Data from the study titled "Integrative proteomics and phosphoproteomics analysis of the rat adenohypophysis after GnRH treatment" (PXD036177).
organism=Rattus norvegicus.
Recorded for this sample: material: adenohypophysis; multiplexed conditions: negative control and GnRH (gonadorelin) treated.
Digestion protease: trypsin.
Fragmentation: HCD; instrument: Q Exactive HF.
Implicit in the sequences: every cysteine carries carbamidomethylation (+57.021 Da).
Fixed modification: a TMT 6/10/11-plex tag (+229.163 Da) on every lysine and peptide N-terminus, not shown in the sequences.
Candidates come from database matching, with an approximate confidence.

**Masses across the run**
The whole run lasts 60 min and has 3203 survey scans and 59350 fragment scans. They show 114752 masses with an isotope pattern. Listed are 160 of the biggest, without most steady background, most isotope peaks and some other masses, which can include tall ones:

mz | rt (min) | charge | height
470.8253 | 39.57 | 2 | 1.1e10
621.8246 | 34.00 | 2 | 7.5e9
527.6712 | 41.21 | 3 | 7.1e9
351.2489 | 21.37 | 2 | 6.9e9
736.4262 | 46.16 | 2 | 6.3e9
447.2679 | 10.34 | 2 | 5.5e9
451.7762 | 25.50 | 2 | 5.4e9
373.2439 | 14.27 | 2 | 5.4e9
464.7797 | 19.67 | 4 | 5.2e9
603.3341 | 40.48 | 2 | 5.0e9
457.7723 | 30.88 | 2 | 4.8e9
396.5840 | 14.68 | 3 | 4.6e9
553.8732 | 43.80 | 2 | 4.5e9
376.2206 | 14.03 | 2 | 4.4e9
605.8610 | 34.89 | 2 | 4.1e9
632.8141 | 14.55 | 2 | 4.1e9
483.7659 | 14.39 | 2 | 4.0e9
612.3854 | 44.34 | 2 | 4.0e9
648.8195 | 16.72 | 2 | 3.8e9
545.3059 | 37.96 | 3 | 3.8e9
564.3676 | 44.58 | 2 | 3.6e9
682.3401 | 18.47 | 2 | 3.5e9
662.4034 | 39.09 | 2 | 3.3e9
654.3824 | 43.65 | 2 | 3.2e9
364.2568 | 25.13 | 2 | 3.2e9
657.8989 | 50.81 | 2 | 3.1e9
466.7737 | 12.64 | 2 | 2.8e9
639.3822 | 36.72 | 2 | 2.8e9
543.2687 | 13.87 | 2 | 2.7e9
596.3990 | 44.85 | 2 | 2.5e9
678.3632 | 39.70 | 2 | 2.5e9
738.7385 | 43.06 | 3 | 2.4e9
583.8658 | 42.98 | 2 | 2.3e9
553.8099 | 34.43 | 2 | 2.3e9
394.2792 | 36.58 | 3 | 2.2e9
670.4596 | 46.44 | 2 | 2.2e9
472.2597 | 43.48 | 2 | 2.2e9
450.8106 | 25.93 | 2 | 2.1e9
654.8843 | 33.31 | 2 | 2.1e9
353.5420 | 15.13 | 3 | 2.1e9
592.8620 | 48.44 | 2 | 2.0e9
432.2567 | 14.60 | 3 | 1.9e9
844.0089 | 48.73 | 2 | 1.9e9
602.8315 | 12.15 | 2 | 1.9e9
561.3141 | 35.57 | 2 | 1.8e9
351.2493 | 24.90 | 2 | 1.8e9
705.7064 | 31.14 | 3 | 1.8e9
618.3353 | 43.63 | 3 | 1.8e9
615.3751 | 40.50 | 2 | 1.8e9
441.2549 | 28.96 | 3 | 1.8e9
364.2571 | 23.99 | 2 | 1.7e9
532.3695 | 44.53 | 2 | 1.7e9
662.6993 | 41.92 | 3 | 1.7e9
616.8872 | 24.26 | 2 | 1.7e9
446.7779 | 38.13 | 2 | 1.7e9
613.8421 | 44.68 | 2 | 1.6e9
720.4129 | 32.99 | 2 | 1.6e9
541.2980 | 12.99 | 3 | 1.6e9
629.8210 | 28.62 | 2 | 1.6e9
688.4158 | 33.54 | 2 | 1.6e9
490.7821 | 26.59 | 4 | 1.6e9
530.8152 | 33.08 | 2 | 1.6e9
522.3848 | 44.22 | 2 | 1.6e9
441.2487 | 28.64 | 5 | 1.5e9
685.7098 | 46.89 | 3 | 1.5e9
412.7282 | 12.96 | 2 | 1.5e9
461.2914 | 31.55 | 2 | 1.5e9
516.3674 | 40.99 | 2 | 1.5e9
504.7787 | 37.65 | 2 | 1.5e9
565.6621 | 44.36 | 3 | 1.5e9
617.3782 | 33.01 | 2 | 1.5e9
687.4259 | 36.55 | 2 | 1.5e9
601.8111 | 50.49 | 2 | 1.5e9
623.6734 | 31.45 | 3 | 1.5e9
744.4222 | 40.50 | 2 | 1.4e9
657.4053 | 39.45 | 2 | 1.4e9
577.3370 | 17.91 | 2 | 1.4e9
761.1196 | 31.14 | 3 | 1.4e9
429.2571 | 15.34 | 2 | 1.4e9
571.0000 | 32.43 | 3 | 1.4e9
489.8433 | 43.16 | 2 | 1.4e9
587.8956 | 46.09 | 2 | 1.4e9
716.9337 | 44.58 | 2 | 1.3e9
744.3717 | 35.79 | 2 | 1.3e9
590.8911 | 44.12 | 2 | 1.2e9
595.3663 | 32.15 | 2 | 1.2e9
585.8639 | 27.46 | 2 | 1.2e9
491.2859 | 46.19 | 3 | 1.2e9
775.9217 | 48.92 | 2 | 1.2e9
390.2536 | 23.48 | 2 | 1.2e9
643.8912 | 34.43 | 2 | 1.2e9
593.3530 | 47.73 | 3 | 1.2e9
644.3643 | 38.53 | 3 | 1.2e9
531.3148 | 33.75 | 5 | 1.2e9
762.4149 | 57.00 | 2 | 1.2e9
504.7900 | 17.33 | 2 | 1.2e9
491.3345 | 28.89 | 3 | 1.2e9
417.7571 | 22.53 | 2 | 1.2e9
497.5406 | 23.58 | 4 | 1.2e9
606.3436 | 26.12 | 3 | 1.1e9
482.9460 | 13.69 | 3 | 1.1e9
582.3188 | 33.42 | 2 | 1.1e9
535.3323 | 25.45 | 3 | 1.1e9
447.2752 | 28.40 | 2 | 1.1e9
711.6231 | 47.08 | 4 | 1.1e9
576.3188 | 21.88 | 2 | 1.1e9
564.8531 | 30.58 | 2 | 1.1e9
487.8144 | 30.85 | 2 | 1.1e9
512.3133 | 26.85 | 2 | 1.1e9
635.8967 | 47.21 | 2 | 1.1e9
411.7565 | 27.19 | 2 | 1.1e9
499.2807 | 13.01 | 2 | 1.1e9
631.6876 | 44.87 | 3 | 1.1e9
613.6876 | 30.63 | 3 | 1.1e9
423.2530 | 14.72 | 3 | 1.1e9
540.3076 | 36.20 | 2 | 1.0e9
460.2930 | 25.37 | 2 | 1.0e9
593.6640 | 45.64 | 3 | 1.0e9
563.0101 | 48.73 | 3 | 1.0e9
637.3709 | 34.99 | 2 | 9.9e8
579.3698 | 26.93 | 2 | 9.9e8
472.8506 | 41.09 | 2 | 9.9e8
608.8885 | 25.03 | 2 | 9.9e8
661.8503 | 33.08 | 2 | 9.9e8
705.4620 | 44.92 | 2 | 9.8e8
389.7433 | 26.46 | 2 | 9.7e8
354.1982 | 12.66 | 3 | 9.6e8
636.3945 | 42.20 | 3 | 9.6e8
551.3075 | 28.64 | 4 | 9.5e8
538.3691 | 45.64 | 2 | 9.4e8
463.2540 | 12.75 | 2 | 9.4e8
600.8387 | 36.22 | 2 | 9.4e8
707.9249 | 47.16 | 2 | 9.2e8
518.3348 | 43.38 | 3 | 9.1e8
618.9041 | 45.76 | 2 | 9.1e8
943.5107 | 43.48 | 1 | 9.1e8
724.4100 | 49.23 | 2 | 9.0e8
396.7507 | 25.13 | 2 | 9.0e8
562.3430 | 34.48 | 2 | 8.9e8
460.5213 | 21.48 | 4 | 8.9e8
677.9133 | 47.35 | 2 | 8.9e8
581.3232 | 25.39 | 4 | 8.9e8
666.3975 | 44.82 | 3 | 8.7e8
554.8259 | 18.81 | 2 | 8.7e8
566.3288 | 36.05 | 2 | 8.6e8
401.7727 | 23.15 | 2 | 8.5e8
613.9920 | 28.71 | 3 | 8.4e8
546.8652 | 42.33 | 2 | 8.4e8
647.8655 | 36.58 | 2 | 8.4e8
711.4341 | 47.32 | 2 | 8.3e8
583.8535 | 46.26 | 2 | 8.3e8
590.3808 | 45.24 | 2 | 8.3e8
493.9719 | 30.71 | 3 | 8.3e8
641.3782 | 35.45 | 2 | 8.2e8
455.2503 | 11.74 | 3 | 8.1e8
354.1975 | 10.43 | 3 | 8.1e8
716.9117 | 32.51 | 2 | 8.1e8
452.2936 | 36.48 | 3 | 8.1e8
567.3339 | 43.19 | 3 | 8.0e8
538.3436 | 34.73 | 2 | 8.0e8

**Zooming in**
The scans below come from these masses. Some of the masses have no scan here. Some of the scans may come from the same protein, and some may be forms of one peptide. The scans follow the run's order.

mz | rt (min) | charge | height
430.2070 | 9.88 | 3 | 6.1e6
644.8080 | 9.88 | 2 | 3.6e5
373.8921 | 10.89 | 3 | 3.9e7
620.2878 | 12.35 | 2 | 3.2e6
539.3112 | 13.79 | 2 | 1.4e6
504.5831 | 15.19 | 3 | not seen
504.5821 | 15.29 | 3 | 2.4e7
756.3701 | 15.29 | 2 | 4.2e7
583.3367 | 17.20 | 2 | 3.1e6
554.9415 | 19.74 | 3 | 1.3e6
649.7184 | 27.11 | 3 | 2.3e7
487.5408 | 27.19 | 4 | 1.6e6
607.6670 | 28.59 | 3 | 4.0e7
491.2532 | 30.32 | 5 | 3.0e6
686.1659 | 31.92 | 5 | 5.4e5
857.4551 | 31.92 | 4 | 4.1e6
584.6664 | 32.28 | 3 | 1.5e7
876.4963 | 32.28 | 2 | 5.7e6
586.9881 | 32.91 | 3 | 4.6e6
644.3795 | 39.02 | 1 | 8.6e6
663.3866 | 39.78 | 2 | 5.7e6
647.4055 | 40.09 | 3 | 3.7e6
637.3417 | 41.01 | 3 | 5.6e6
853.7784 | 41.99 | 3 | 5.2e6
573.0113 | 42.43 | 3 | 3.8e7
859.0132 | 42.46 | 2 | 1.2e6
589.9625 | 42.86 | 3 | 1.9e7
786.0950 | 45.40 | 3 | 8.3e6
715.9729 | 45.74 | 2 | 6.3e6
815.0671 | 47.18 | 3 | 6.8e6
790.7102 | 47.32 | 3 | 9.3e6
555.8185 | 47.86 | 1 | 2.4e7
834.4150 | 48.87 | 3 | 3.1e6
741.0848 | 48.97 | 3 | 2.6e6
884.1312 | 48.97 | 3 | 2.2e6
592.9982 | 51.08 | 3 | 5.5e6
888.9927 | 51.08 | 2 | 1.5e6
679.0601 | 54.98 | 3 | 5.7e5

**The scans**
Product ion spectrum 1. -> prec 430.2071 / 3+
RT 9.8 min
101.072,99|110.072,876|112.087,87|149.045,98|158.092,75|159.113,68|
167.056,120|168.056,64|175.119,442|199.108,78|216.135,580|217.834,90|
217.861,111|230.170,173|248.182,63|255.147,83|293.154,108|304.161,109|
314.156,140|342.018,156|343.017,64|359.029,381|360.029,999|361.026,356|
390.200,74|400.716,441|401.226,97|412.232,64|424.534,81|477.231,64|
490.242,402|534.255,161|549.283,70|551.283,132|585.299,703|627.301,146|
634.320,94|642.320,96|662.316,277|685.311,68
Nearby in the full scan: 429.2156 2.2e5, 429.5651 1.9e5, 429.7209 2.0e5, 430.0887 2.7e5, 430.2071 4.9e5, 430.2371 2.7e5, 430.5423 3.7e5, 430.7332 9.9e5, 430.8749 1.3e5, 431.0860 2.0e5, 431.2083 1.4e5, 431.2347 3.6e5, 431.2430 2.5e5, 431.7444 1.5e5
Match: CSGQHWER
Assignment confidence: very high, 99%
From: Stromal cell-derived factor 2-like 1 (Sdf2l1, D4A9Y0)
Marked peaks: imm(Q) 101.07 | imm(H) 110.07 | imm(R-NH3) 112.09 | y1-NH3 158.09 | y1 175.12 | tag ion 230.17 | y2 304.16 | y4++ 314.16 | b1 390.20 | prec-NH3+++ 424.53 | b2 477.23 | y3 490.24 | b3 534.26 | y4 627.30 | a4 634.32 | b4 662.32

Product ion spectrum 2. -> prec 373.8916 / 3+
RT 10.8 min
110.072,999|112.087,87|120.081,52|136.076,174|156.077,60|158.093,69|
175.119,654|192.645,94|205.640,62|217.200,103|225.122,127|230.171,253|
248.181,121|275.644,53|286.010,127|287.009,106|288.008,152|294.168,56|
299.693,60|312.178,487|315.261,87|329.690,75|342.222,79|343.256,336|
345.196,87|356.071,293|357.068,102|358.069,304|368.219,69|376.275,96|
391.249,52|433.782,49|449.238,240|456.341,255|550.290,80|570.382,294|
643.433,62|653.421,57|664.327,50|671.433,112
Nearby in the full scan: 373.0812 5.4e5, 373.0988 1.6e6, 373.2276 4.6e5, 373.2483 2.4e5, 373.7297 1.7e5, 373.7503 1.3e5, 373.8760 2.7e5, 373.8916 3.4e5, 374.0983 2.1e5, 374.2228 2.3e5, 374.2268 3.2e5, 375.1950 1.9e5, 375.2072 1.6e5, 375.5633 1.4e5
Match: LLNTHHR
Assignment confidence: very high, 99%
From: Stromal cell-derived factor 2-like 1 (Sdf2l1, D4A9Y0)
Marked peaks: imm(H) 110.07 | imm(R-NH3) 112.09 | y1-NH3 158.09 | y1 175.12 | y3++ 225.12 | tag ion 230.17 | y4++ 275.64 | y2-H2O 294.17 | y2 312.18 | a1 315.26 | b1 343.26 | prec-NH3+++ 368.22 | y3 449.24 | b2 456.34 | y4 550.29 | b3 570.38 | a4 643.43 | b4-H2O 653.42 | y5 664.33 | b4 671.43

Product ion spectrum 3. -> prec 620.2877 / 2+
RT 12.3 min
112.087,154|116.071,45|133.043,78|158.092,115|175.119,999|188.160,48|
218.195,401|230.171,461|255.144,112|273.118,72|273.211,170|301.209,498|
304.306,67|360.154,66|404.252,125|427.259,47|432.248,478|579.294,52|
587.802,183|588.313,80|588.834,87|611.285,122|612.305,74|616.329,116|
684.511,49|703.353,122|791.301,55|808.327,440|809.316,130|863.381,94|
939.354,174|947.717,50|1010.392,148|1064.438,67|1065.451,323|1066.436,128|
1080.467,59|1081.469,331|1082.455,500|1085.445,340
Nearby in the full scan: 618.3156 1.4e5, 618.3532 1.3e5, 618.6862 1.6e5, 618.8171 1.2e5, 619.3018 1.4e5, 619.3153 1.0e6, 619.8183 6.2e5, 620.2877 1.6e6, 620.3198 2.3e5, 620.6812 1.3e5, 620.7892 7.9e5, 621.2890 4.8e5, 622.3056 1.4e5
Match: AMPSSCSDR
Assignment confidence: high, 90%
From: A-kinase anchoring protein 17A (Akap17a, F1MAF2)
Marked peaks: imm(R-NH3) 112.09 | imm(C(cam)) 133.04 | y1-NH3 158.09 | y1 175.12 | tag ion 230.17 | y2-NH3 273.12 | a1 273.21 | b1 301.21 | y3-NH3 360.15 | a2 404.25 | b2 432.25 | prec-H2O++ 611.29 | b4 616.33 | b5 703.35 | y7-NH3 791.30 | y7 808.33 | b6 863.38 | y8 939.35 | b8 1065.45

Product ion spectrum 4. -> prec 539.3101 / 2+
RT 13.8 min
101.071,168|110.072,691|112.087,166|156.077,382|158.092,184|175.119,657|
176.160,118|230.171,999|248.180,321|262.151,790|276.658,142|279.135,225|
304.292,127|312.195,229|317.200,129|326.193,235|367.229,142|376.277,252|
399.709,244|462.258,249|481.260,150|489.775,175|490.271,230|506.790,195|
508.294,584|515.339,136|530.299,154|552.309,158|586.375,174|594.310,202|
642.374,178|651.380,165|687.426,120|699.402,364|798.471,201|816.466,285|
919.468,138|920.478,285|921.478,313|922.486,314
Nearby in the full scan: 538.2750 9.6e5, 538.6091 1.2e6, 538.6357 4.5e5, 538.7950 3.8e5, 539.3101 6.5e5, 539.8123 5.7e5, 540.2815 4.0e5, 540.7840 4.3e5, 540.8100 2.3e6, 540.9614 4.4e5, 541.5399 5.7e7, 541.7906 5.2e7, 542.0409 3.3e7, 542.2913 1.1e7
Match: SVVATESR
Assignment confidence: very high, 98%
From: E3 ubiquitin-protein ligase RNF10 (Rnf10, Q5XI59)
Marked peaks: imm(R-NH3) 112.09 | y1-NH3 158.09 | y1 175.12 | tag ion 230.17 | y2 262.15 | b1 317.20 | b3 515.34 | prec-H2O++ 530.30 | b4 586.38 | b5 687.43 | b6 816.47

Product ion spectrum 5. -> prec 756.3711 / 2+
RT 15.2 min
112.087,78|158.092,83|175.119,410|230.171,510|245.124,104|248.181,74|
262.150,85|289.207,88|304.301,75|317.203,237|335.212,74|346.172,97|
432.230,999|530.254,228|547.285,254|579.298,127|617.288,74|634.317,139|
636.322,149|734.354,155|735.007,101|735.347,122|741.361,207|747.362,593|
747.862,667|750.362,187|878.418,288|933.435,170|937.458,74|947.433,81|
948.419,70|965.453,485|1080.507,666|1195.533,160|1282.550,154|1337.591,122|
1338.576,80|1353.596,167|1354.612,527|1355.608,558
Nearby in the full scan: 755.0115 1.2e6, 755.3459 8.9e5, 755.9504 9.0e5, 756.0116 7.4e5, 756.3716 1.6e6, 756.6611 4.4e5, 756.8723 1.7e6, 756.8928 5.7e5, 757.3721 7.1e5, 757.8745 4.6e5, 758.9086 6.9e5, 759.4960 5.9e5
Match: SDFGNQSPSTSR
Assignment confidence: very high, 99%
From: Torsin-1A-interacting protein 1 (Tor1aip1, Q5PQX1)
Marked peaks: imm(R-NH3) 112.09 | y1-NH3 158.09 | y1 175.12 | tag ion 230.17 | y2-NH3 245.12 | y2 262.15 | a1 289.21 | b1 317.20 | y3-NH3 346.17 | b2 432.23 | y5-NH3 530.25 | y5 547.29 | b3 579.30 | y6-NH3 617.29 | y6 634.32 | b4 636.32 | prec-H2O++ 747.36 | prec-NH3++ 747.86 | b5 750.36 | b6 878.42 | y9 933.44 | a7 937.46 | b7-H2O 947.43 | b7-NH3 948.42 | b7 965.45 | y10 1080.51 | y11 1195.53

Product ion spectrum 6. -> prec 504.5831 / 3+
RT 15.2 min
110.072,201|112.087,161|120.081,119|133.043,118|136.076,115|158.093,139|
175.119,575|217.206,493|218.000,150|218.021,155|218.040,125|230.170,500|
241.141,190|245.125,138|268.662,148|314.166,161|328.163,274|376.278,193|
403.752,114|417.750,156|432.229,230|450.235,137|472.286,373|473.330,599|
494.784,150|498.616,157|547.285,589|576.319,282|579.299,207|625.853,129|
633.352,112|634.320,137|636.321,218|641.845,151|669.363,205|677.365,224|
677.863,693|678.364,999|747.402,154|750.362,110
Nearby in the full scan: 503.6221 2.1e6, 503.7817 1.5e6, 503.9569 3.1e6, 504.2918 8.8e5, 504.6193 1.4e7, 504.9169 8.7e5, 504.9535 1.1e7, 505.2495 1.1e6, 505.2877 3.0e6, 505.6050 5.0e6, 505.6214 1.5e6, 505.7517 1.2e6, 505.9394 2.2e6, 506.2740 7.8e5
The same neutral mass as scan 5, at another charge and at about the same time. Recurring here: that scan's b2, b3, b4, b5, y1, y5 and y6.
Match: SDFGNQSPSTSR
Assignment confidence: very high, 99%
From: Torsin-1A-interacting protein 1 (Tor1aip1, Q5PQX1)
Marked peaks: imm(R-NH3) 112.09 | imm(F) 120.08 | y1-NH3 158.09 | y1 175.12 | tag ion 230.17 | y2-NH3 245.13 | b2 432.23 | y4 450.24 | y5 547.29 | b3 579.30 | y6 634.32 | b4 636.32 | b5 750.36

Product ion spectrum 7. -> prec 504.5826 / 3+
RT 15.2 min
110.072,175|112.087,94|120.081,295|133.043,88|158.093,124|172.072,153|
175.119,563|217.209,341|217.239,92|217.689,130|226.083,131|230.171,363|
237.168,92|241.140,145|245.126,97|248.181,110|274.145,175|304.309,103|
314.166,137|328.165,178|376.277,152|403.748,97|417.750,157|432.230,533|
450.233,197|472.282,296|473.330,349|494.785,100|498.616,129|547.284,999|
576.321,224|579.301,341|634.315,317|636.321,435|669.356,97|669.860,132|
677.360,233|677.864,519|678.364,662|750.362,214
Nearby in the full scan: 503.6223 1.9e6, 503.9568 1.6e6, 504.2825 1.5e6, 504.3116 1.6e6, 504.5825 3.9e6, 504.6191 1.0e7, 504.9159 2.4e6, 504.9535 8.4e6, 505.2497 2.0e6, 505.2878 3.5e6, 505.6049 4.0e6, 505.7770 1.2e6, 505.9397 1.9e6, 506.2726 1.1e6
The same precursor as scan 6 and at about the same time. The peaks in common include scan 6's b2, b3, b4, b5, y1, y4, y5 and y6.
Match: SDFGNQSPSTSR
Assignment confidence: very high, 99%
From: Torsin-1A-interacting protein 1 (Tor1aip1, Q5PQX1)
Marked peaks: imm(R-NH3) 112.09 | imm(F) 120.08 | y1-NH3 158.09 | int(GN) 172.07 | y1 175.12 | tag ion 230.17 | y2-NH3 245.13 | y5++ 274.15 | b2 432.23 | y4 450.23 | y5 547.28 | b3 579.30 | y6 634.32 | b4 636.32 | b5 750.36

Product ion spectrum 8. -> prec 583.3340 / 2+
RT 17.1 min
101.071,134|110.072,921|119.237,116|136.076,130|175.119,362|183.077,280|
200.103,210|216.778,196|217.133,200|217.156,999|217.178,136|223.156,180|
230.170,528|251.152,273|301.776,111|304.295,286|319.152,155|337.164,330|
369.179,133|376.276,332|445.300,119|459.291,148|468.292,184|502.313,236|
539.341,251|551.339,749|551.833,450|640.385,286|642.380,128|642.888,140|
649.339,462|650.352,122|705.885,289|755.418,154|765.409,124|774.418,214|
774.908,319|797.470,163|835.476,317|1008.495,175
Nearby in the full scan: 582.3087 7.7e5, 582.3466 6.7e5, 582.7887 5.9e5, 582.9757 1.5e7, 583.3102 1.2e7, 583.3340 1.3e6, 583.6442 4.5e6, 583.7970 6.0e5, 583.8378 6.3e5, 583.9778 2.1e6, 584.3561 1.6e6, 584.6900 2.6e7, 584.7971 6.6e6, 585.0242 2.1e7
Match: unassigned

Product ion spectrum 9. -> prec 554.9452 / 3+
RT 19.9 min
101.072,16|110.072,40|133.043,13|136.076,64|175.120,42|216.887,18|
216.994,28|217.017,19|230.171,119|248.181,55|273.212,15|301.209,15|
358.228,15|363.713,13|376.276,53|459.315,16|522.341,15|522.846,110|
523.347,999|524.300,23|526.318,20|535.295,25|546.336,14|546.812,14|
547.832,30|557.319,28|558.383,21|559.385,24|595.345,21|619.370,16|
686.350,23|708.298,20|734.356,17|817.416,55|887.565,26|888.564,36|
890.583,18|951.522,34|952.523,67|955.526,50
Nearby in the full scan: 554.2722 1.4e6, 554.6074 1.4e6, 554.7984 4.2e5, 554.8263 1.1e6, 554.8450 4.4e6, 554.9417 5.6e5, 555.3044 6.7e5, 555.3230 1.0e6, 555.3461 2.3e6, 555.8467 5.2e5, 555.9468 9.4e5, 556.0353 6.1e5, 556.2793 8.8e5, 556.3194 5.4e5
Match: no peptide assigned

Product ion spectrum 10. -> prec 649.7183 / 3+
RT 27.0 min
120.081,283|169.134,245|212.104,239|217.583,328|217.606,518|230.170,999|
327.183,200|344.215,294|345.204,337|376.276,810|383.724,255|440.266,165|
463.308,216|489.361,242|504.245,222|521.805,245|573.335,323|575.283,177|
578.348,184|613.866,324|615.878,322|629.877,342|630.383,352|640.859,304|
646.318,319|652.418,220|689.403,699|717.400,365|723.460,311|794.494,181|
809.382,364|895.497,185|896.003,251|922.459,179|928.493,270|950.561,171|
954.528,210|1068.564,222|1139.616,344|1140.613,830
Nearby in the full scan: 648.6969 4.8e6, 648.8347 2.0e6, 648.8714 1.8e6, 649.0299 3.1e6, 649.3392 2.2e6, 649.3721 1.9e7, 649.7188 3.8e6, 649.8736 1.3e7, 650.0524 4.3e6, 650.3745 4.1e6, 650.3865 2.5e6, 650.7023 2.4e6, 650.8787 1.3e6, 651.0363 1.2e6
Match: DKVETGGLPESK
Assignment confidence: high, 90%
From: La-related protein 7 (Larp7, Q5XI01)
Marked peaks: tag ion 230.17 | y4++ 345.20 | y1 376.28 | y2 463.31 | b7++ 573.34 | b8++ 629.88 | b8++ 13C 630.38 | y4 689.40
Further peaks fit a co-eluting peptide: NCAAYLK, 2+, precursor 649.37. Ions: y2 489.36 | b2 504.25 | b3 575.28 | b4 646.32 | y4 723.46 | y5 794.49 | b5 809.38 | y6 954.53

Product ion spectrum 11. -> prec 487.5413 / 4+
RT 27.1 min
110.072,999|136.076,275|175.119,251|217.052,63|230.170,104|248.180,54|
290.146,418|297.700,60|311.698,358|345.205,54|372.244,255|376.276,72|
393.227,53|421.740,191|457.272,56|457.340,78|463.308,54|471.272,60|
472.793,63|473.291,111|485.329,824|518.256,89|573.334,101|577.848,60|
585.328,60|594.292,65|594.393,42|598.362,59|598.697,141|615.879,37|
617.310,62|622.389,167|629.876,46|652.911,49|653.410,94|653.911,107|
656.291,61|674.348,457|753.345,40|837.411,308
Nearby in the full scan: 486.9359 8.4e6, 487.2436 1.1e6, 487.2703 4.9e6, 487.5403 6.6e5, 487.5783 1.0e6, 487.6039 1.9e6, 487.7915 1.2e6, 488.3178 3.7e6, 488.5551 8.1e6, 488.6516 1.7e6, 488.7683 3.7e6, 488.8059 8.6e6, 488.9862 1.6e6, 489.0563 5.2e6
Same neutral mass as scan 10, at another charge and at about the same time. The peaks in common include that scan's b7++, b8++, y1, y2 and y4++.
Match: DKVETGGLPESK
Assignment confidence: high, 90%
From: La-related protein 7 (Larp7, Q5XI01)
Marked peaks: tag ion 230.17 | y4++ 345.21 | y1 376.28 | b4-NH3++ 457.27 | y2 463.31 | b7++ 573.33 | b8++ 629.88
Further peaks fit a co-eluting peptide: AAIHYGVIDDR, 3+, precursor 486.94. Ions: y1 175.12 | y2 290.15 | b2 372.24 | b3 485.33 | y4 518.26 | b4 622.39 | y6 674.35 | y7 837.41

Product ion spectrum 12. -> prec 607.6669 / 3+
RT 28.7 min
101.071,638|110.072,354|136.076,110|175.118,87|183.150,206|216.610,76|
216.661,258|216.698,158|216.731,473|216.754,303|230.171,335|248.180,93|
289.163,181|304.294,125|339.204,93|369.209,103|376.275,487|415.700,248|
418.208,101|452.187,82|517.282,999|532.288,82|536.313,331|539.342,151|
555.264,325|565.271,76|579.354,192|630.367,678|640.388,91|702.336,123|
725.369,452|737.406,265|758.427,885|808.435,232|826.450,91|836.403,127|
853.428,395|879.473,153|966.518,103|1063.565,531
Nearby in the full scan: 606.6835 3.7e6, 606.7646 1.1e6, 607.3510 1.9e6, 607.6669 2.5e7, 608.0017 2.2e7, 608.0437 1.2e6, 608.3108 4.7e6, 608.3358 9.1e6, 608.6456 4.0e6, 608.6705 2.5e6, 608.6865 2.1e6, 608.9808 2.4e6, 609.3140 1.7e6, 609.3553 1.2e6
Match: ASEIQPLQGIHENR
Assignment confidence: very high, 99%
From: Major facilitator superfamily domain-containing protein 6 (Mfsd6, A6INV8)
Marked peaks: imm(Q) 101.07 | imm(H) 110.07 | y1 175.12 | tag ion 230.17 | y2 289.16 | int(IQP) 339.20 | y3 418.21 | b3 517.28 | y9++ 532.29 | y4 555.26 | b4 630.37 | y6 725.37 | b5 758.43 | y7-NH3 836.40 | y7 853.43 | y8 966.52 | y9 1063.57

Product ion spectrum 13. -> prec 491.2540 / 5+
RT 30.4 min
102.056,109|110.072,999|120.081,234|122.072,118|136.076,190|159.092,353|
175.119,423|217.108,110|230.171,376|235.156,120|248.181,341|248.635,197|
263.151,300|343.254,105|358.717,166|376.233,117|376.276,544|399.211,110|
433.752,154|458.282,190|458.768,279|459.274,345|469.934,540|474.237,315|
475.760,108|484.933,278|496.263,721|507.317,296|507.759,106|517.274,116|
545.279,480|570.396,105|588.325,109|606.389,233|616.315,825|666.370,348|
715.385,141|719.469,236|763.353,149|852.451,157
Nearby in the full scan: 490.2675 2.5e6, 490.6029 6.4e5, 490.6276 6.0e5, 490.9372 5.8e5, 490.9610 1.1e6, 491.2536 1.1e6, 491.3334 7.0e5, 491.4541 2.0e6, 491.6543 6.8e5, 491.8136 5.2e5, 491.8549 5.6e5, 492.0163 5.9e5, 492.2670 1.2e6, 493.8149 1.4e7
Match: DEAAVAAGHHPDSLWGLPHSR
Assignment confidence: high, 90%
From: Torsin-1A-interacting protein 1 (Tor1aip1, Q5PQX1)
Marked peaks: imm(E) 102.06 | imm(H) 110.07 | imm(W) 159.09 | y1 175.12 | tag ion 230.17 | y4++ 248.64 | y3 399.21 | b2 474.24 | y4 496.26 | b3 545.28 | a4 588.33 | b4 616.32 | y6 666.37 | b5 715.39 | y7 852.45

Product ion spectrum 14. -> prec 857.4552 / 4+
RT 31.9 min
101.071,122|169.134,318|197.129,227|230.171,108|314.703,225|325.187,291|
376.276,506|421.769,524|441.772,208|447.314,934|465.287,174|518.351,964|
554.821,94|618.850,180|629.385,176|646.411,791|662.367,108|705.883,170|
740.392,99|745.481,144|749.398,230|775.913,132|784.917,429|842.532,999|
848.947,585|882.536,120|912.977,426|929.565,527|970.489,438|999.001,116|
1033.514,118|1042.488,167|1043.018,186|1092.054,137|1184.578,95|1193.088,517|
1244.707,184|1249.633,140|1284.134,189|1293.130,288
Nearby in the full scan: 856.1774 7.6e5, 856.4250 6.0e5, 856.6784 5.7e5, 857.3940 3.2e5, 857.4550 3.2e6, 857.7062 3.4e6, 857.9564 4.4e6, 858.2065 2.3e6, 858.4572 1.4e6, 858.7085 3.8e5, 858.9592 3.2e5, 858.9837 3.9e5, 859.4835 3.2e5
Match: ARPSQLPEQSSSAQQN(deam)GSVSDISPVQAAK
Assignment confidence: very high, 98%
From: Kinesin-like protein KIF2A (Kif2a, Q9WV63)
Marked peaks: imm(Q) 101.07 | int(PV-CO) 169.13 | int(PV) 197.13 | tag ion 230.17 | int(PVQ) 325.19 | y1 376.28 | y6++ 421.77 | b6++ 441.77 | y2 447.31 | y7++ 465.29 | y3 518.35 | b8++ 554.82 | b9++ 618.85 | y4-NH3 629.39 | y4 646.41 | b10++ 662.37 | b11++ 705.88 | b12-H2O++ 740.39 | y5 745.48 | b12++ 749.40 | b13-H2O++ 775.91 | b13++ 784.92 | y6 842.53 | b14++ 848.95 | b6 882.54 | b15++ 912.98 | y7 929.57 | b16++ 970.49 | b17++ 999.00 | b18-H2O++ 1033.51 | b19++ 1092.05 | b21-NH3++ 1184.58 | b21++ 1193.09 | y10 1244.71 | b22++ 1249.63 | b23-H2O++ 1284.13 | b23++ 1293.13

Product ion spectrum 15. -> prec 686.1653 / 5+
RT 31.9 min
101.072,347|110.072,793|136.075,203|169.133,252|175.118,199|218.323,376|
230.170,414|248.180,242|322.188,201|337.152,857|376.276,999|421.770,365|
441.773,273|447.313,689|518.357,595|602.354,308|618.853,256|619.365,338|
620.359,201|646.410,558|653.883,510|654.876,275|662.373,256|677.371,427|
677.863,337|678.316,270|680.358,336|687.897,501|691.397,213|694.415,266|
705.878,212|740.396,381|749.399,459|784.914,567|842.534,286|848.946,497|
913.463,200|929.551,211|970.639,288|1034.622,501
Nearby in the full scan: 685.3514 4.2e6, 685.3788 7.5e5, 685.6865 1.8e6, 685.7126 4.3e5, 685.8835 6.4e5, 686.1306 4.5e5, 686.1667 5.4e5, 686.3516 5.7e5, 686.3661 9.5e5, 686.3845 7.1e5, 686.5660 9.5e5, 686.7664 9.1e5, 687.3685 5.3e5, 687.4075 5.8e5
Same neutral mass as scan 14, at another charge and at about the same time. Shared peaks include scan 14's b14++, y1, y2, y3, y4, y6, y6++ and y7.
Match: ARPSQLPEQSSSAQQN(deam)GSVSDISPVQAAK
Assignment confidence: moderate, 65%
Other contenders: ARPSQLPEQSSSAQQ(deam)NGSVSDISPVQAAK (very low, 20%)
From: Kinesin-like protein KIF2A (Kif2a, Q9WV63)
Marked peaks (first sequence): imm(Q) 101.07 | tag ion 230.17 | y1 376.28 | y6++ 421.77 | b6++ 441.77 | y2 447.31 | y3 518.36 | b9++ 618.85 | y4 646.41 | b10++ 662.37 | b11++ 705.88 | b12-H2O++ 740.40 | b12++ 749.40 | b13++ 784.91 | y6 842.53 | b14++ 848.95 | y7 929.55

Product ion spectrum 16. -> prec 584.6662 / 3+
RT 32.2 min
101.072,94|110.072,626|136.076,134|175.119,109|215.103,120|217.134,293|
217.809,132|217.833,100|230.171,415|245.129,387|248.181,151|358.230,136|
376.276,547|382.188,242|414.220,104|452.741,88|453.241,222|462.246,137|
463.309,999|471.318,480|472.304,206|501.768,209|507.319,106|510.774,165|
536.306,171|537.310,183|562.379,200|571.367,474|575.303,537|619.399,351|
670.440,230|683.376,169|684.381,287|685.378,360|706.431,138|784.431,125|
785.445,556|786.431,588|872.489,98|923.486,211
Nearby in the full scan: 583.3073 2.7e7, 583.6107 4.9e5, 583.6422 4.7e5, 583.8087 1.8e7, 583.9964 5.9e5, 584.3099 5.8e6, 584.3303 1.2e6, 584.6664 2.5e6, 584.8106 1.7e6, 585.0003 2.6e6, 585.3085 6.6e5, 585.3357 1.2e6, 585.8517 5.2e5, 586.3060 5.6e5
Match: ELVVDSSSSGVSK
Assignment confidence: very high, 99%
From: La-related protein 7 (Larp7, Q5XI01)
Marked peaks: tag ion 230.17 | y1 376.28 | y2 463.31 | b2 472.30 | y3 562.38 | b3 571.37 | y4 619.40 | b4 670.44 | y5 706.43 | b6 872.49

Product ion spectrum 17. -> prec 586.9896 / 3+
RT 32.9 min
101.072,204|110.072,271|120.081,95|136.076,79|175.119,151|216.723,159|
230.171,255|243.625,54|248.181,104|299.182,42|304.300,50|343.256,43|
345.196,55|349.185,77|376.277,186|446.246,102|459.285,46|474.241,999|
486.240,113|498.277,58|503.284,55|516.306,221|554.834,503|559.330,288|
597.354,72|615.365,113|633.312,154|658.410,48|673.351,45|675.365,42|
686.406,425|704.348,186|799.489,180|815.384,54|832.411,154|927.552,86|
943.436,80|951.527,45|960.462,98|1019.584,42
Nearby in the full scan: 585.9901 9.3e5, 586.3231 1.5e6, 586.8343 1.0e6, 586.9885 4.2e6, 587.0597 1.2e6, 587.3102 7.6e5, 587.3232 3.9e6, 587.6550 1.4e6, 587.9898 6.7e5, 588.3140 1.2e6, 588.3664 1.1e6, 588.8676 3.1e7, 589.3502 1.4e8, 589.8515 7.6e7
Match: LQGSALQQAFHSSR
Assignment confidence: very high, 99%
From: Coiled-coil domain-containing protein 22 (Ccdc22, P86182)
Marked peaks: imm(Q) 101.07 | imm(H) 110.07 | imm(F) 120.08 | y1 175.12 | tag ion 230.17 | y4++ 243.63 | b1 343.26 | y3 349.19 | y4 486.24 | b4-H2O 597.35 | b4 615.37 | y5 633.31 | a5 658.41 | b5 686.41 | y6 704.35 | b6 799.49 | y7-NH3 815.38 | y7 832.41 | b7 927.55 | y8-NH3 943.44 | y8 960.46

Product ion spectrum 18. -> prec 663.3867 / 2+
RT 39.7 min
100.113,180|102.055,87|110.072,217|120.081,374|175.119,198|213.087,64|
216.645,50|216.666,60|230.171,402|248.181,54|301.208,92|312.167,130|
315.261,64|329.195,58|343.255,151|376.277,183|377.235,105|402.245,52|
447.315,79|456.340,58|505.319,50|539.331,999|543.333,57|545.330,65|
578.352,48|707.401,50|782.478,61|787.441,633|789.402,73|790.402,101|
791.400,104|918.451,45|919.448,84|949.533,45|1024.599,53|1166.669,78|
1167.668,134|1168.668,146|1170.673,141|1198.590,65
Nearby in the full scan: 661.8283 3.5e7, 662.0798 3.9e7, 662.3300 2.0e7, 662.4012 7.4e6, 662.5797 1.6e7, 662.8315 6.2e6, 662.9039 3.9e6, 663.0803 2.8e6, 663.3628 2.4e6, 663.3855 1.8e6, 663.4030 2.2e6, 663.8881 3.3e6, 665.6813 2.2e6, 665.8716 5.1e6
Match: ILSEDPLPGR
Assignment confidence: very high, 98%
From: La-related protein 7 (Larp7, Q5XI01)
Marked peaks: imm(E) 102.06 | y1 175.12 | int(DP) 213.09 | tag ion 230.17 | y3-NH3 312.17 | a1 315.26 | y3 329.20 | b1 343.26 | b2 456.34 | y5 539.33 | b5 787.44

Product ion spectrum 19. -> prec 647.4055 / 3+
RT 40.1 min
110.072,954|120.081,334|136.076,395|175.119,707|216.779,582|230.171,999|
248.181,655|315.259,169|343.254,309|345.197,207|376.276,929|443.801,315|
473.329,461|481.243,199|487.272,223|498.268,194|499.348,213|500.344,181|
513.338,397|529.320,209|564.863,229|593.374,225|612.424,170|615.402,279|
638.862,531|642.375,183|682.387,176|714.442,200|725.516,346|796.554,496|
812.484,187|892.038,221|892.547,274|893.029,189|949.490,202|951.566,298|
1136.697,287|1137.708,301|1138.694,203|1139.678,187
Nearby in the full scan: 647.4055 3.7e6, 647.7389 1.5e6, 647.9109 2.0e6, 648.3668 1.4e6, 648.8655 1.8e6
Match: KLWIEGIEHK
Assignment confidence: very high, 99%
From: Exocyst complex component 4 (Exoc4, Q62824)
Marked peaks: imm(H) 110.07 | tag ion 230.17 | y1 376.28 | b3++ 443.80 | b4++ 500.34 | y2 513.34 | b5++ 564.86 | b6++ 593.37 | y3 642.38 | b8++ 714.44 | y5 812.48

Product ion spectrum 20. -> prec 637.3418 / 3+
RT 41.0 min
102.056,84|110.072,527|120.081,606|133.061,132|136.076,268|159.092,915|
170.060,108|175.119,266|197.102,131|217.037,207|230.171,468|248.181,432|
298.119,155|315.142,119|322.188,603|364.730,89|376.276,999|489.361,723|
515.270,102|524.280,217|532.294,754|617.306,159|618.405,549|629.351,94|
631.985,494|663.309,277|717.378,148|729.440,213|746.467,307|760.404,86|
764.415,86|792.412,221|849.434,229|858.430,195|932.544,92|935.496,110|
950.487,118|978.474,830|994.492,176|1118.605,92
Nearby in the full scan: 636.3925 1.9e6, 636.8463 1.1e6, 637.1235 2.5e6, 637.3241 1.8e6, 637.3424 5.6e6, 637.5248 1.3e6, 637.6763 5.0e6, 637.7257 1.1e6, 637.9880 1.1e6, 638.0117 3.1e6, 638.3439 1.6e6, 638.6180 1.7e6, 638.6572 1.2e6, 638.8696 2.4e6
Match: STNPYGEWQEIK
Assignment confidence: very high, 99%
From: WW domain-binding protein 4 (Wbp4, Q5HZF2)
Marked peaks: imm(E) 102.06 | imm(Y) 136.08 | imm(W) 159.09 | tag ion 230.17 | y4-H2O++ 364.73 | y1 376.28 | y2 489.36 | b3-NH3 515.27 | b3 532.29 | y3 618.41 | b4 629.35 | y4-NH3 729.44 | y4 746.47 | a5 764.42 | b5 792.41 | b6 849.43 | y5 932.54 | a7 950.49 | b7 978.47 | y7 1118.61

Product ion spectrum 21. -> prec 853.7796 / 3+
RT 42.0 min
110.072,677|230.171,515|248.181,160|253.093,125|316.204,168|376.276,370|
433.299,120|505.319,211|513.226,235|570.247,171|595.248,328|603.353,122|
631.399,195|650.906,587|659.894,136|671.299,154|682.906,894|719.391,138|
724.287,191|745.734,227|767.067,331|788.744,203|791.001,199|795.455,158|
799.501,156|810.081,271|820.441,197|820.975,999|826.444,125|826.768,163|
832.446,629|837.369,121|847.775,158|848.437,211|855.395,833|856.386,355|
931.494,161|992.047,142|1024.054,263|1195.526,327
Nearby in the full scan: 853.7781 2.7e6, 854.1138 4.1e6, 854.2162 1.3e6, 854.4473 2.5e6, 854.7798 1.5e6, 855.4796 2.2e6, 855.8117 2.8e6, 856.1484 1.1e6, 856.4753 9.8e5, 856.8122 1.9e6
Match: AM(ox)EGIFIKPGADPSTGHDEL
Assignment confidence: high, 90%
From: Stromal cell-derived factor 2-like 1 (Sdf2l1, D4A9Y0)
Marked peaks: imm(H) 110.07 | tag ion 230.17 | y4 513.23 | y5 570.25 | int(PSTGHD) 595.25 | y6 671.30 | b8++ 682.91 | b11++ 795.46 | prec-CH4SO+++ 832.45 | y8-H2O 837.37 | prec-H2O+++ 847.78 | y8 855.40 | b16++ 1024.05 | y12 1195.53

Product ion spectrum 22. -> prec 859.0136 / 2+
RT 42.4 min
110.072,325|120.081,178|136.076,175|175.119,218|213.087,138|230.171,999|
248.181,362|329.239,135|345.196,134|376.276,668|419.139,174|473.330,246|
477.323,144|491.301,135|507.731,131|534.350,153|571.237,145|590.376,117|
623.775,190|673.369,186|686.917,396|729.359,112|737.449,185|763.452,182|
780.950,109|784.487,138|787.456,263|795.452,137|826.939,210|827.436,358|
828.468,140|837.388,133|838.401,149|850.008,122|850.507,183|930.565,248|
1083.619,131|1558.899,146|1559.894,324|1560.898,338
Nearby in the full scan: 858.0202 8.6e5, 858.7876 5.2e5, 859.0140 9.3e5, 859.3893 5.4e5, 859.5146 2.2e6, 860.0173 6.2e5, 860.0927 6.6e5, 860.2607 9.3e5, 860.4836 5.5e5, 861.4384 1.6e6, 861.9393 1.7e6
Match: DLKDYFTK
Assignment confidence: very high, 98%
From: Heterogeneous nuclear ribonucleoprotein A/B (Hnrnpab, A6HE59)
Marked peaks: imm(F) 120.08 | imm(Y) 136.08 | tag ion 230.17 | b1 345.20 | y1 376.28 | y2 477.32 | y7++ 686.92 | y4 787.46 | prec-H2O++ 850.01 | prec-H2O++ 13C 850.51 | b4 930.57

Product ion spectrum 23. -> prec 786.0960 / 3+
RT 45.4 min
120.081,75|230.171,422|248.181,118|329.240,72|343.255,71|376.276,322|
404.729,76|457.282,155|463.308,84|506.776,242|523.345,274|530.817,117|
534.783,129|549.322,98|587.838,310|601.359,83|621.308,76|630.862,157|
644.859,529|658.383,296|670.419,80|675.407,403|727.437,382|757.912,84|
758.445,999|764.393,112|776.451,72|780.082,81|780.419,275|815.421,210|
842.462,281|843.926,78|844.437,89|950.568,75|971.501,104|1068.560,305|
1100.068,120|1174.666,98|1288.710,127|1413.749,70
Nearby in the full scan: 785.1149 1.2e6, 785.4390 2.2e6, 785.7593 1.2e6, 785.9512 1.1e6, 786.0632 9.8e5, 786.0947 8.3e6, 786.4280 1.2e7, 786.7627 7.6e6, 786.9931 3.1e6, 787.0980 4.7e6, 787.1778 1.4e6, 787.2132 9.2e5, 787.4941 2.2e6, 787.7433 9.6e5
Match: KYYFNNPEDGFFK
Assignment confidence: very high, 99%
From: ER membrane protein complex subunit 3 (Emc3, Q5U2V8)
Marked peaks: imm(F) 120.08 | tag ion 230.17 | y1 376.28 | b3++ 457.28 | y2 523.35 | b4++ 530.82 | y7++ 534.78 | b5++ 587.84 | b6++ 644.86 | y3 670.42 | y4 727.44 | b8++ 757.91 | prec-H2O+++ 780.08 | prec-NH3+++ 780.42 | b9++ 815.42 | y5 842.46 | b10++ 843.93 | y6 971.50 | y7 1068.56 | b5 1174.67 | b6 1288.71

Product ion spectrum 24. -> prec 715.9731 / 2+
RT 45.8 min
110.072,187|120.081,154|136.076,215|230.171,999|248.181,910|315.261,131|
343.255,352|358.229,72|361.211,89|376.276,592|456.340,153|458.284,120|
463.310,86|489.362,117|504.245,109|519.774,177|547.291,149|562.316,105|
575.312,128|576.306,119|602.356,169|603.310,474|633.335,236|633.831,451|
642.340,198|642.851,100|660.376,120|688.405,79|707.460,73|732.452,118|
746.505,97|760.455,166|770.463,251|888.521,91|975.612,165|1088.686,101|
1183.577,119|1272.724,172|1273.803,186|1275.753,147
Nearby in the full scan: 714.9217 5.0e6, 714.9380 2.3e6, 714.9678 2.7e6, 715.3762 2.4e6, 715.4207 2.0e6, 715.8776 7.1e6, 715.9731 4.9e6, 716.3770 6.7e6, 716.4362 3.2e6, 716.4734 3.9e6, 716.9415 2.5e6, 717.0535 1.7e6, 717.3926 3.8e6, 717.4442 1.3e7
Match: LITQGLISK
Assignment confidence: very high, 99%
From: OCIA domain-containing protein 1 (Ociad1, Q5XIG4)
Marked peaks: tag ion 230.17 | a1 315.26 | b1 343.26 | y1 376.28 | b2 456.34 | y2 463.31 | prec-NH3++ 707.46 | y5 746.51 | y7 975.61 | y8 1088.69

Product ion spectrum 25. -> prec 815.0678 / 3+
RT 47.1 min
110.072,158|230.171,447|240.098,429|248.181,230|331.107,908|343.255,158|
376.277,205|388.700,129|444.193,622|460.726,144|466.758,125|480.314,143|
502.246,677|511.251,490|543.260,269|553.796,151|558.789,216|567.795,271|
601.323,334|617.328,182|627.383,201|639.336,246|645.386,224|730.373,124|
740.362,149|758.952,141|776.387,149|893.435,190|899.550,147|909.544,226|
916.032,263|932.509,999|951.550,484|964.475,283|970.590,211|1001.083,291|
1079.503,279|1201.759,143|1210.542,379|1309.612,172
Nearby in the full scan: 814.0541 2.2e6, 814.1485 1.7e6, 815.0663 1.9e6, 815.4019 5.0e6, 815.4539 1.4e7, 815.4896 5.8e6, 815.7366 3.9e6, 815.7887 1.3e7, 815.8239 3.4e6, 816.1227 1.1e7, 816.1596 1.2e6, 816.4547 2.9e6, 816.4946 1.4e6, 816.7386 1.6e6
Match: FFDHSGTLVMDAYEPEISR
Assignment confidence: very high, 99%
From: Signal peptidase complex subunit 2 (Spcs2, D3ZD11)
Marked peaks: imm(H) 110.07 | tag ion 230.17 | b4++ 388.70 | b6++ 460.73 | b7-H2O++ 502.25 | b7++ 511.25 | b8-H2O++ 558.79 | b8++ 567.80 | b9++ 617.33 | b3 639.34 | y6 730.37 | b11++ 740.36 | b4 776.39 | y7 893.44 | y8 964.48 | y9 1079.50 | y10 1210.54 | y11 1309.61

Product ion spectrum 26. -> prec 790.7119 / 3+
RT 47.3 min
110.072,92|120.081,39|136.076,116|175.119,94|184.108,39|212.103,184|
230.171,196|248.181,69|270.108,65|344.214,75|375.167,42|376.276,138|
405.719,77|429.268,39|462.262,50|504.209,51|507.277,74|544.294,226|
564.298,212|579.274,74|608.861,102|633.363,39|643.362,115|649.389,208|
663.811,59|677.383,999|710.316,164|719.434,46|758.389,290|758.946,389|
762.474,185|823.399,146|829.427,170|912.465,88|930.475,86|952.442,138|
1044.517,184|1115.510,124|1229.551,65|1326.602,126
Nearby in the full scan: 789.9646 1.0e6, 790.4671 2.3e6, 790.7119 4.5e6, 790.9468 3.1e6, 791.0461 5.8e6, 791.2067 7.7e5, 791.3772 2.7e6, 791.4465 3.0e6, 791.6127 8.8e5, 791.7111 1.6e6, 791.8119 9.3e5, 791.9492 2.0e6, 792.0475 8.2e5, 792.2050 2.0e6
Match: AQDVDATNPNYEIMCMIR
Assignment confidence: very high, 99%
From: Kinesin-like protein KIF2A (Kif2a, Q9WV63)
Marked peaks: imm(Y) 136.08 | y1 175.12 | int(NP-CO) 184.11 | int(NP) 212.10 | tag ion 230.17 | int(PNY) 375.17 | b2 429.27 | int(PNYE) 504.21 | b3 544.29 | y4 579.27 | b4 643.36 | y10++ 663.81 | y5 710.32 | b5 758.39 | y6 823.40 | b6 829.43 | b7-H2O 912.47 | b7 930.48 | y7 952.44 | b8 1044.52 | y8 1115.51 | y9 1229.55 | y10 1326.60

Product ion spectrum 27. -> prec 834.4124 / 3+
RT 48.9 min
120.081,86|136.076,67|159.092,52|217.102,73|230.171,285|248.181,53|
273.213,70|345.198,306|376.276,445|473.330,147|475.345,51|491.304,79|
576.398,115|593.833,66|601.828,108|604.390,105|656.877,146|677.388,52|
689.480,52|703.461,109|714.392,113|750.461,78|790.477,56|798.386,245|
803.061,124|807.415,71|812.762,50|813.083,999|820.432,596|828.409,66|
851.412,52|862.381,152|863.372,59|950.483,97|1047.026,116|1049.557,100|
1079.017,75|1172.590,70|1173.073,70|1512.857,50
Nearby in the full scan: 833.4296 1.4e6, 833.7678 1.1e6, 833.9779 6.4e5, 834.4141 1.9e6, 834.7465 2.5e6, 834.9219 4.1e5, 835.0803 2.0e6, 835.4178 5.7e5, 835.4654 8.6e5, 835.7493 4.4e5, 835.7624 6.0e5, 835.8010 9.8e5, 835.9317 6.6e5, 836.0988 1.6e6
Match: DPTGM(ox)DPDDIWQLSSSLK with a sodium ion in place of a proton (+21.982 Da); the site is not settled
Assignment confidence: very low, 35%
From: Signal peptidase complex subunit 2 (Spcs2, D3ZD11), if the peptide is right
Marked peaks: imm(W) 159.09 | tag ion 230.17 | b1 345.20 | y1 376.28 | y3 576.40 | y10++ 714.39 | y5 750.46 | b6-CH4SO 798.39 | prec-CH4SO+++ 813.08 | y12++ 820.43 | prec-H2O+++ 828.41 | b6 862.38 | y17-CH4SO++ 1047.03 | y17++ 1079.02

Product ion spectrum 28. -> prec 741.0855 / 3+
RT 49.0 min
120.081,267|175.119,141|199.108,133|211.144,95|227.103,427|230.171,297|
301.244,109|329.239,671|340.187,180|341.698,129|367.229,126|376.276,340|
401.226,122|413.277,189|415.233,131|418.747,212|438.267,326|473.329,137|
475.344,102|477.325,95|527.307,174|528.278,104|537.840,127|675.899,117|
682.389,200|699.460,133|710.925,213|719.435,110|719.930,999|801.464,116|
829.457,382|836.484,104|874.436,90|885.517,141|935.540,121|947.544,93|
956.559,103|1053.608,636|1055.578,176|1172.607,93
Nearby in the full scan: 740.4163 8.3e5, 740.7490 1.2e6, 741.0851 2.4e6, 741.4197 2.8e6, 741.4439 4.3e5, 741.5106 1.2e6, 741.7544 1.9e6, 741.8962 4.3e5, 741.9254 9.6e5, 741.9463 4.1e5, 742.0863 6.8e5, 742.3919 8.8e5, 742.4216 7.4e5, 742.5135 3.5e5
Match: HAPFFPELPAADQVALLR
Assignment confidence: very high, 99%
From: Nuclear receptor subfamily 2 group F member 6 (Nr2f6, F1LP04)
Marked peaks: imm(F) 120.08 | y1 175.12 | tag ion 230.17 | int(PEL) 340.19 | b4++ 341.70 | b1 367.23 | b5++ 415.23 | b2 438.27 | y10++ 527.31 | b7++ 528.28 | b4 682.39 | y6 699.46 | a5 801.46 | b5 829.46 | y8 885.52 | y9 956.56 | y10 1053.61

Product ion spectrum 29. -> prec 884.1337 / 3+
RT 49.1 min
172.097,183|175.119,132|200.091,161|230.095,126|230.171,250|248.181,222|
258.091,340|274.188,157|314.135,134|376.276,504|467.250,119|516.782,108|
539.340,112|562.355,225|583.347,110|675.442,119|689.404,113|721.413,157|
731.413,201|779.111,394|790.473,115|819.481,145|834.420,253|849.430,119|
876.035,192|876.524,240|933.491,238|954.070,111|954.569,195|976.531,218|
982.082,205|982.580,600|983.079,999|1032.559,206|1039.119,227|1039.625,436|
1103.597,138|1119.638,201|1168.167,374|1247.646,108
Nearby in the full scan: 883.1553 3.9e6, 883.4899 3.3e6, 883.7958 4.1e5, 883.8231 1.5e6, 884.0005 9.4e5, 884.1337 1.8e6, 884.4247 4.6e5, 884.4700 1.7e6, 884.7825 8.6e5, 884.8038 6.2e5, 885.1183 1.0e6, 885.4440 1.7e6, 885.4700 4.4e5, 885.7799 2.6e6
Match: APTGYDVVAQTADGVDADLWK
Assignment confidence: very high, 99%
From: Multivesicular body subunit 12B (Mvb12b, A0ABK0L6V2)
Marked peaks: tag ion 230.17 | y1 376.28 | y2 562.36 | y3 675.44 | y4 790.47 | b6 834.42 | b7 933.49 | y6 976.53 | b8 1032.56 | b9 1103.60 | y9 1247.65

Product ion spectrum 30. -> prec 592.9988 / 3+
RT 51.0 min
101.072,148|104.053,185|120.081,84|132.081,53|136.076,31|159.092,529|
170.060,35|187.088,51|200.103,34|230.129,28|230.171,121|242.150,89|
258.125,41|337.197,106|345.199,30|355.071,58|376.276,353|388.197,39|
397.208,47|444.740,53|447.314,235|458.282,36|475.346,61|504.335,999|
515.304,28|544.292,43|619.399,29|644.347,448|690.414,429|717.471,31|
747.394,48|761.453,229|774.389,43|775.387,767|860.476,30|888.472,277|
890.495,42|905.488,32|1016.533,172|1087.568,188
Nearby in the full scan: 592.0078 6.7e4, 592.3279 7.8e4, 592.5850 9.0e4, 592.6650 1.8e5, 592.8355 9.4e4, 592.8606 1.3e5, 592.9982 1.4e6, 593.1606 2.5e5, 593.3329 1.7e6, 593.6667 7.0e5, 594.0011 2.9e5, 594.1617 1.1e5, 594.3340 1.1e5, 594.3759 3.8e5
Match: DLGEMLQAWGAK
Assignment confidence: very high, 99%
From: Coiled-coil domain-containing protein 22 (Ccdc22, P86182)
Marked peaks: imm(Q) 101.07 | imm(M) 104.05 | imm(W) 159.09 | int(QA) 200.10 | int(AW-CO) 230.13 | tag ion 230.17 | int(LQ) 242.15 | int(AW) 258.13 | y4-NH3++ 337.20 | b1 345.20 | y1 376.28 | y2 447.31 | b2 458.28 | y3 504.34 | b3 515.30 | b4 644.35 | y4 690.41 | a5 747.39 | y5 761.45 | b5 775.39 | a6 860.48 | b6 888.47 | b7 1016.53 | b8 1087.57

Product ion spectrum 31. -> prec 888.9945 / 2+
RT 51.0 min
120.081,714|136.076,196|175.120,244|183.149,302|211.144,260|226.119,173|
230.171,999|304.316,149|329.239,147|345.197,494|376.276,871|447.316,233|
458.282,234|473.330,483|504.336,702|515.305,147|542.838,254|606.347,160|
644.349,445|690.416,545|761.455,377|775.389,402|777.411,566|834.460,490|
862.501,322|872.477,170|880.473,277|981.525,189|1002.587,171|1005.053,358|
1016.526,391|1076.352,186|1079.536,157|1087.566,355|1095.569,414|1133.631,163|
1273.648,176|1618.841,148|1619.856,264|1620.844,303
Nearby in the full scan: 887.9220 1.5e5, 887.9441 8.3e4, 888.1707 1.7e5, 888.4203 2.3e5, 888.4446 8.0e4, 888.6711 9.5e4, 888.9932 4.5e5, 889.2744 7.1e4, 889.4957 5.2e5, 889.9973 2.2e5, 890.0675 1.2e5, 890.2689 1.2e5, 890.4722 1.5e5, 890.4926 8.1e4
Same neutral mass as scan 30, at another charge and at about the same time. Shared peaks include scan 30's b5, b7, b8, y1, y2, y3, y4 and y5.
Match: DLGEMLQAWGAK
Assignment confidence: very high, 99%
From: Coiled-coil domain-containing protein 22 (Ccdc22, P86182)
Marked peaks: tag ion 230.17 | b1 345.20 | y1 376.28 | y2 447.32 | b2 458.28 | y3 504.34 | b3 515.31 | b4 644.35 | y4 690.42 | y5 761.46 | b5 775.39 | y6-NH3 872.48 | prec-NH3++ 880.47 | y7 1002.59 | b7 1016.53 | b8 1087.57 | y8 1133.63 | b9 1273.65

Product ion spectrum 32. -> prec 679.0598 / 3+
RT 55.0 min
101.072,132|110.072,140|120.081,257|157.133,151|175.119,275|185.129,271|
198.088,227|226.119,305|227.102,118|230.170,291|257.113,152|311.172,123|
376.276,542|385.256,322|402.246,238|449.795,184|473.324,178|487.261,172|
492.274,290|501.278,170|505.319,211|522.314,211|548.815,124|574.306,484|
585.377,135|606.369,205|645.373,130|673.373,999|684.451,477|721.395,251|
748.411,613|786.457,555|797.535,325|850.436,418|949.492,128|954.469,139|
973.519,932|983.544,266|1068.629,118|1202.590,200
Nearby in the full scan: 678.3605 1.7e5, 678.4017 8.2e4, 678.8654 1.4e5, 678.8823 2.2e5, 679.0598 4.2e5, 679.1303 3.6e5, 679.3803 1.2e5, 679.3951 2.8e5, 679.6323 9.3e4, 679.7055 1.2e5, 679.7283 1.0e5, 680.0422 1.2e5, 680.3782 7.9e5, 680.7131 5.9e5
Match: LLEVITSTVEDTEK
Assignment confidence: very high, 99%
From: Epiplakin 1 (Eppk1, A0A8I6AHY5)
Marked peaks: tag ion 230.17 | y1 376.28 | y2 505.32 | b3 585.38 | y3 606.37 | b4 684.45 | y4 721.40 | b5 797.54 | y5 850.44

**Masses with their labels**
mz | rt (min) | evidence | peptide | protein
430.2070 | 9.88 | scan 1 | CSGQHWER | Sdf2l1
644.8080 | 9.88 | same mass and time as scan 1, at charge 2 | CSGQHWER | Sdf2l1
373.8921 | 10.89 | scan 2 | LLNTHHR | Sdf2l1
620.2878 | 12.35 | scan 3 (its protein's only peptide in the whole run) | AMPSSCSDR | Akap17a (rests on one peptide)
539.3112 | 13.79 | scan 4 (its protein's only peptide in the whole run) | SVVATESR | Rnf10 (rests on one peptide)
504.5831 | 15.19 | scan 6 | SDFGNQSPSTSR | Tor1aip1
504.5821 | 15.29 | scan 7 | SDFGNQSPSTSR | Tor1aip1
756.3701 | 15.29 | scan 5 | SDFGNQSPSTSR | Tor1aip1
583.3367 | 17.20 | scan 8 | unknown | -
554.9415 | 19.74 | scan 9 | unknown | -
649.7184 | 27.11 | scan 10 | DKVETGGLPESK | Larp7
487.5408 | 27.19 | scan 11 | DKVETGGLPESK | Larp7
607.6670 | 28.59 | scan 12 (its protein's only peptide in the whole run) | ASEIQPLQGIHENR | Mfsd6 (rests on one peptide)
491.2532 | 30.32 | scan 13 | DEAAVAAGHHPDSLWGLPHSR | Tor1aip1
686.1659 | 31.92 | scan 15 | ARPSQLPEQSSSAQQN(deam)GSVSDISPVQAAK (uncertain) | Kif2a
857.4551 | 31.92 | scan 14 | ARPSQLPEQSSSAQQN(deam)GSVSDISPVQAAK | Kif2a
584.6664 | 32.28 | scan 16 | ELVVDSSSSGVSK | Larp7
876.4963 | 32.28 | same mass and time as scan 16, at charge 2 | ELVVDSSSSGVSK | Larp7
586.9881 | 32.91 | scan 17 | LQGSALQQAFHSSR | Ccdc22
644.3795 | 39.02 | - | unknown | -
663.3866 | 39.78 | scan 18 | ILSEDPLPGR | Larp7
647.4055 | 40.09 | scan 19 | KLWIEGIEHK | Exoc4
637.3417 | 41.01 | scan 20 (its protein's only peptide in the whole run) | STNPYGEWQEIK | Wbp4 (rests on one peptide)
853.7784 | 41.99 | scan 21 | AM(ox)EGIFIKPGADPSTGHDEL | Sdf2l1
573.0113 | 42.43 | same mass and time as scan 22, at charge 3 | DLKDYFTK | Hnrnpab
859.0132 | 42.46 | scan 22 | DLKDYFTK | Hnrnpab
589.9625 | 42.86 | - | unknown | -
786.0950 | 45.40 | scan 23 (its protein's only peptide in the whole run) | KYYFNNPEDGFFK | Emc3 (rests on one peptide)
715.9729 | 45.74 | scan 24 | LITQGLISK | Ociad1
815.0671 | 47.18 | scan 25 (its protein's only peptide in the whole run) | FFDHSGTLVMDAYEPEISR | Spcs2 (rests on one peptide)
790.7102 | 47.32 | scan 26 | AQDVDATNPNYEIMCMIR | Kif2a
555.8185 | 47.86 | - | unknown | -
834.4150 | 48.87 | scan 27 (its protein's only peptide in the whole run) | DPTGM(ox)DPDDIWQLSSSLK, carrying a sodium ion in place of a proton (+21.982 Da) at an undetermined site (only a guess) | Spcs2, if the peptide is right (rests on one peptide)
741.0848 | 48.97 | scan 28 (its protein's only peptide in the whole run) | HAPFFPELPAADQVALLR | Nr2f6 (rests on one peptide)
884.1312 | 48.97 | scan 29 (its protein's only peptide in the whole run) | APTGYDVVAQTADGVDADLWK | Mvb12b (rests on one peptide)
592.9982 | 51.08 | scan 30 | DLGEMLQAWGAK | Ccdc22
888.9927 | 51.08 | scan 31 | DLGEMLQAWGAK | Ccdc22
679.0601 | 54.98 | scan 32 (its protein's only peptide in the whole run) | LLEVITSTVEDTEK | Eppk1 (rests on one peptide)

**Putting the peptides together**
- Scans 1, 2 and 21: 3 peptides of Stromal cell-derived factor 2-like 1 (Sdf2l1, D4A9Y0). These scans cover residues 43-49, 148-155 and 201-220 of its 220 residues.
- Scans 5, 6, 7 and 13: 2 peptides of Torsin-1A-interacting protein 1 (Tor1aip1, Q5PQX1). These scans cover residues 247-267 and 310-321 of its 583 residues.
- Scans 10, 11, 16 and 18: 3 peptides of La-related protein 7 (Larp7, Q5XI01). These scans cover residues 233-245, 276-287 and 448-457 of its 571 residues.
- Scans 14, 15 and 26: 2 peptides of Kinesin-like protein KIF2A (Kif2a, Q9WV63). These scans cover residues 117-145 and 184-201 of its 705 residues.
- Scans 17, 30 and 31: 2 peptides of Coiled-coil domain-containing protein 22 (Ccdc22, P86182). These scans cover residues 155-168 and 271-282 of its 627 residues.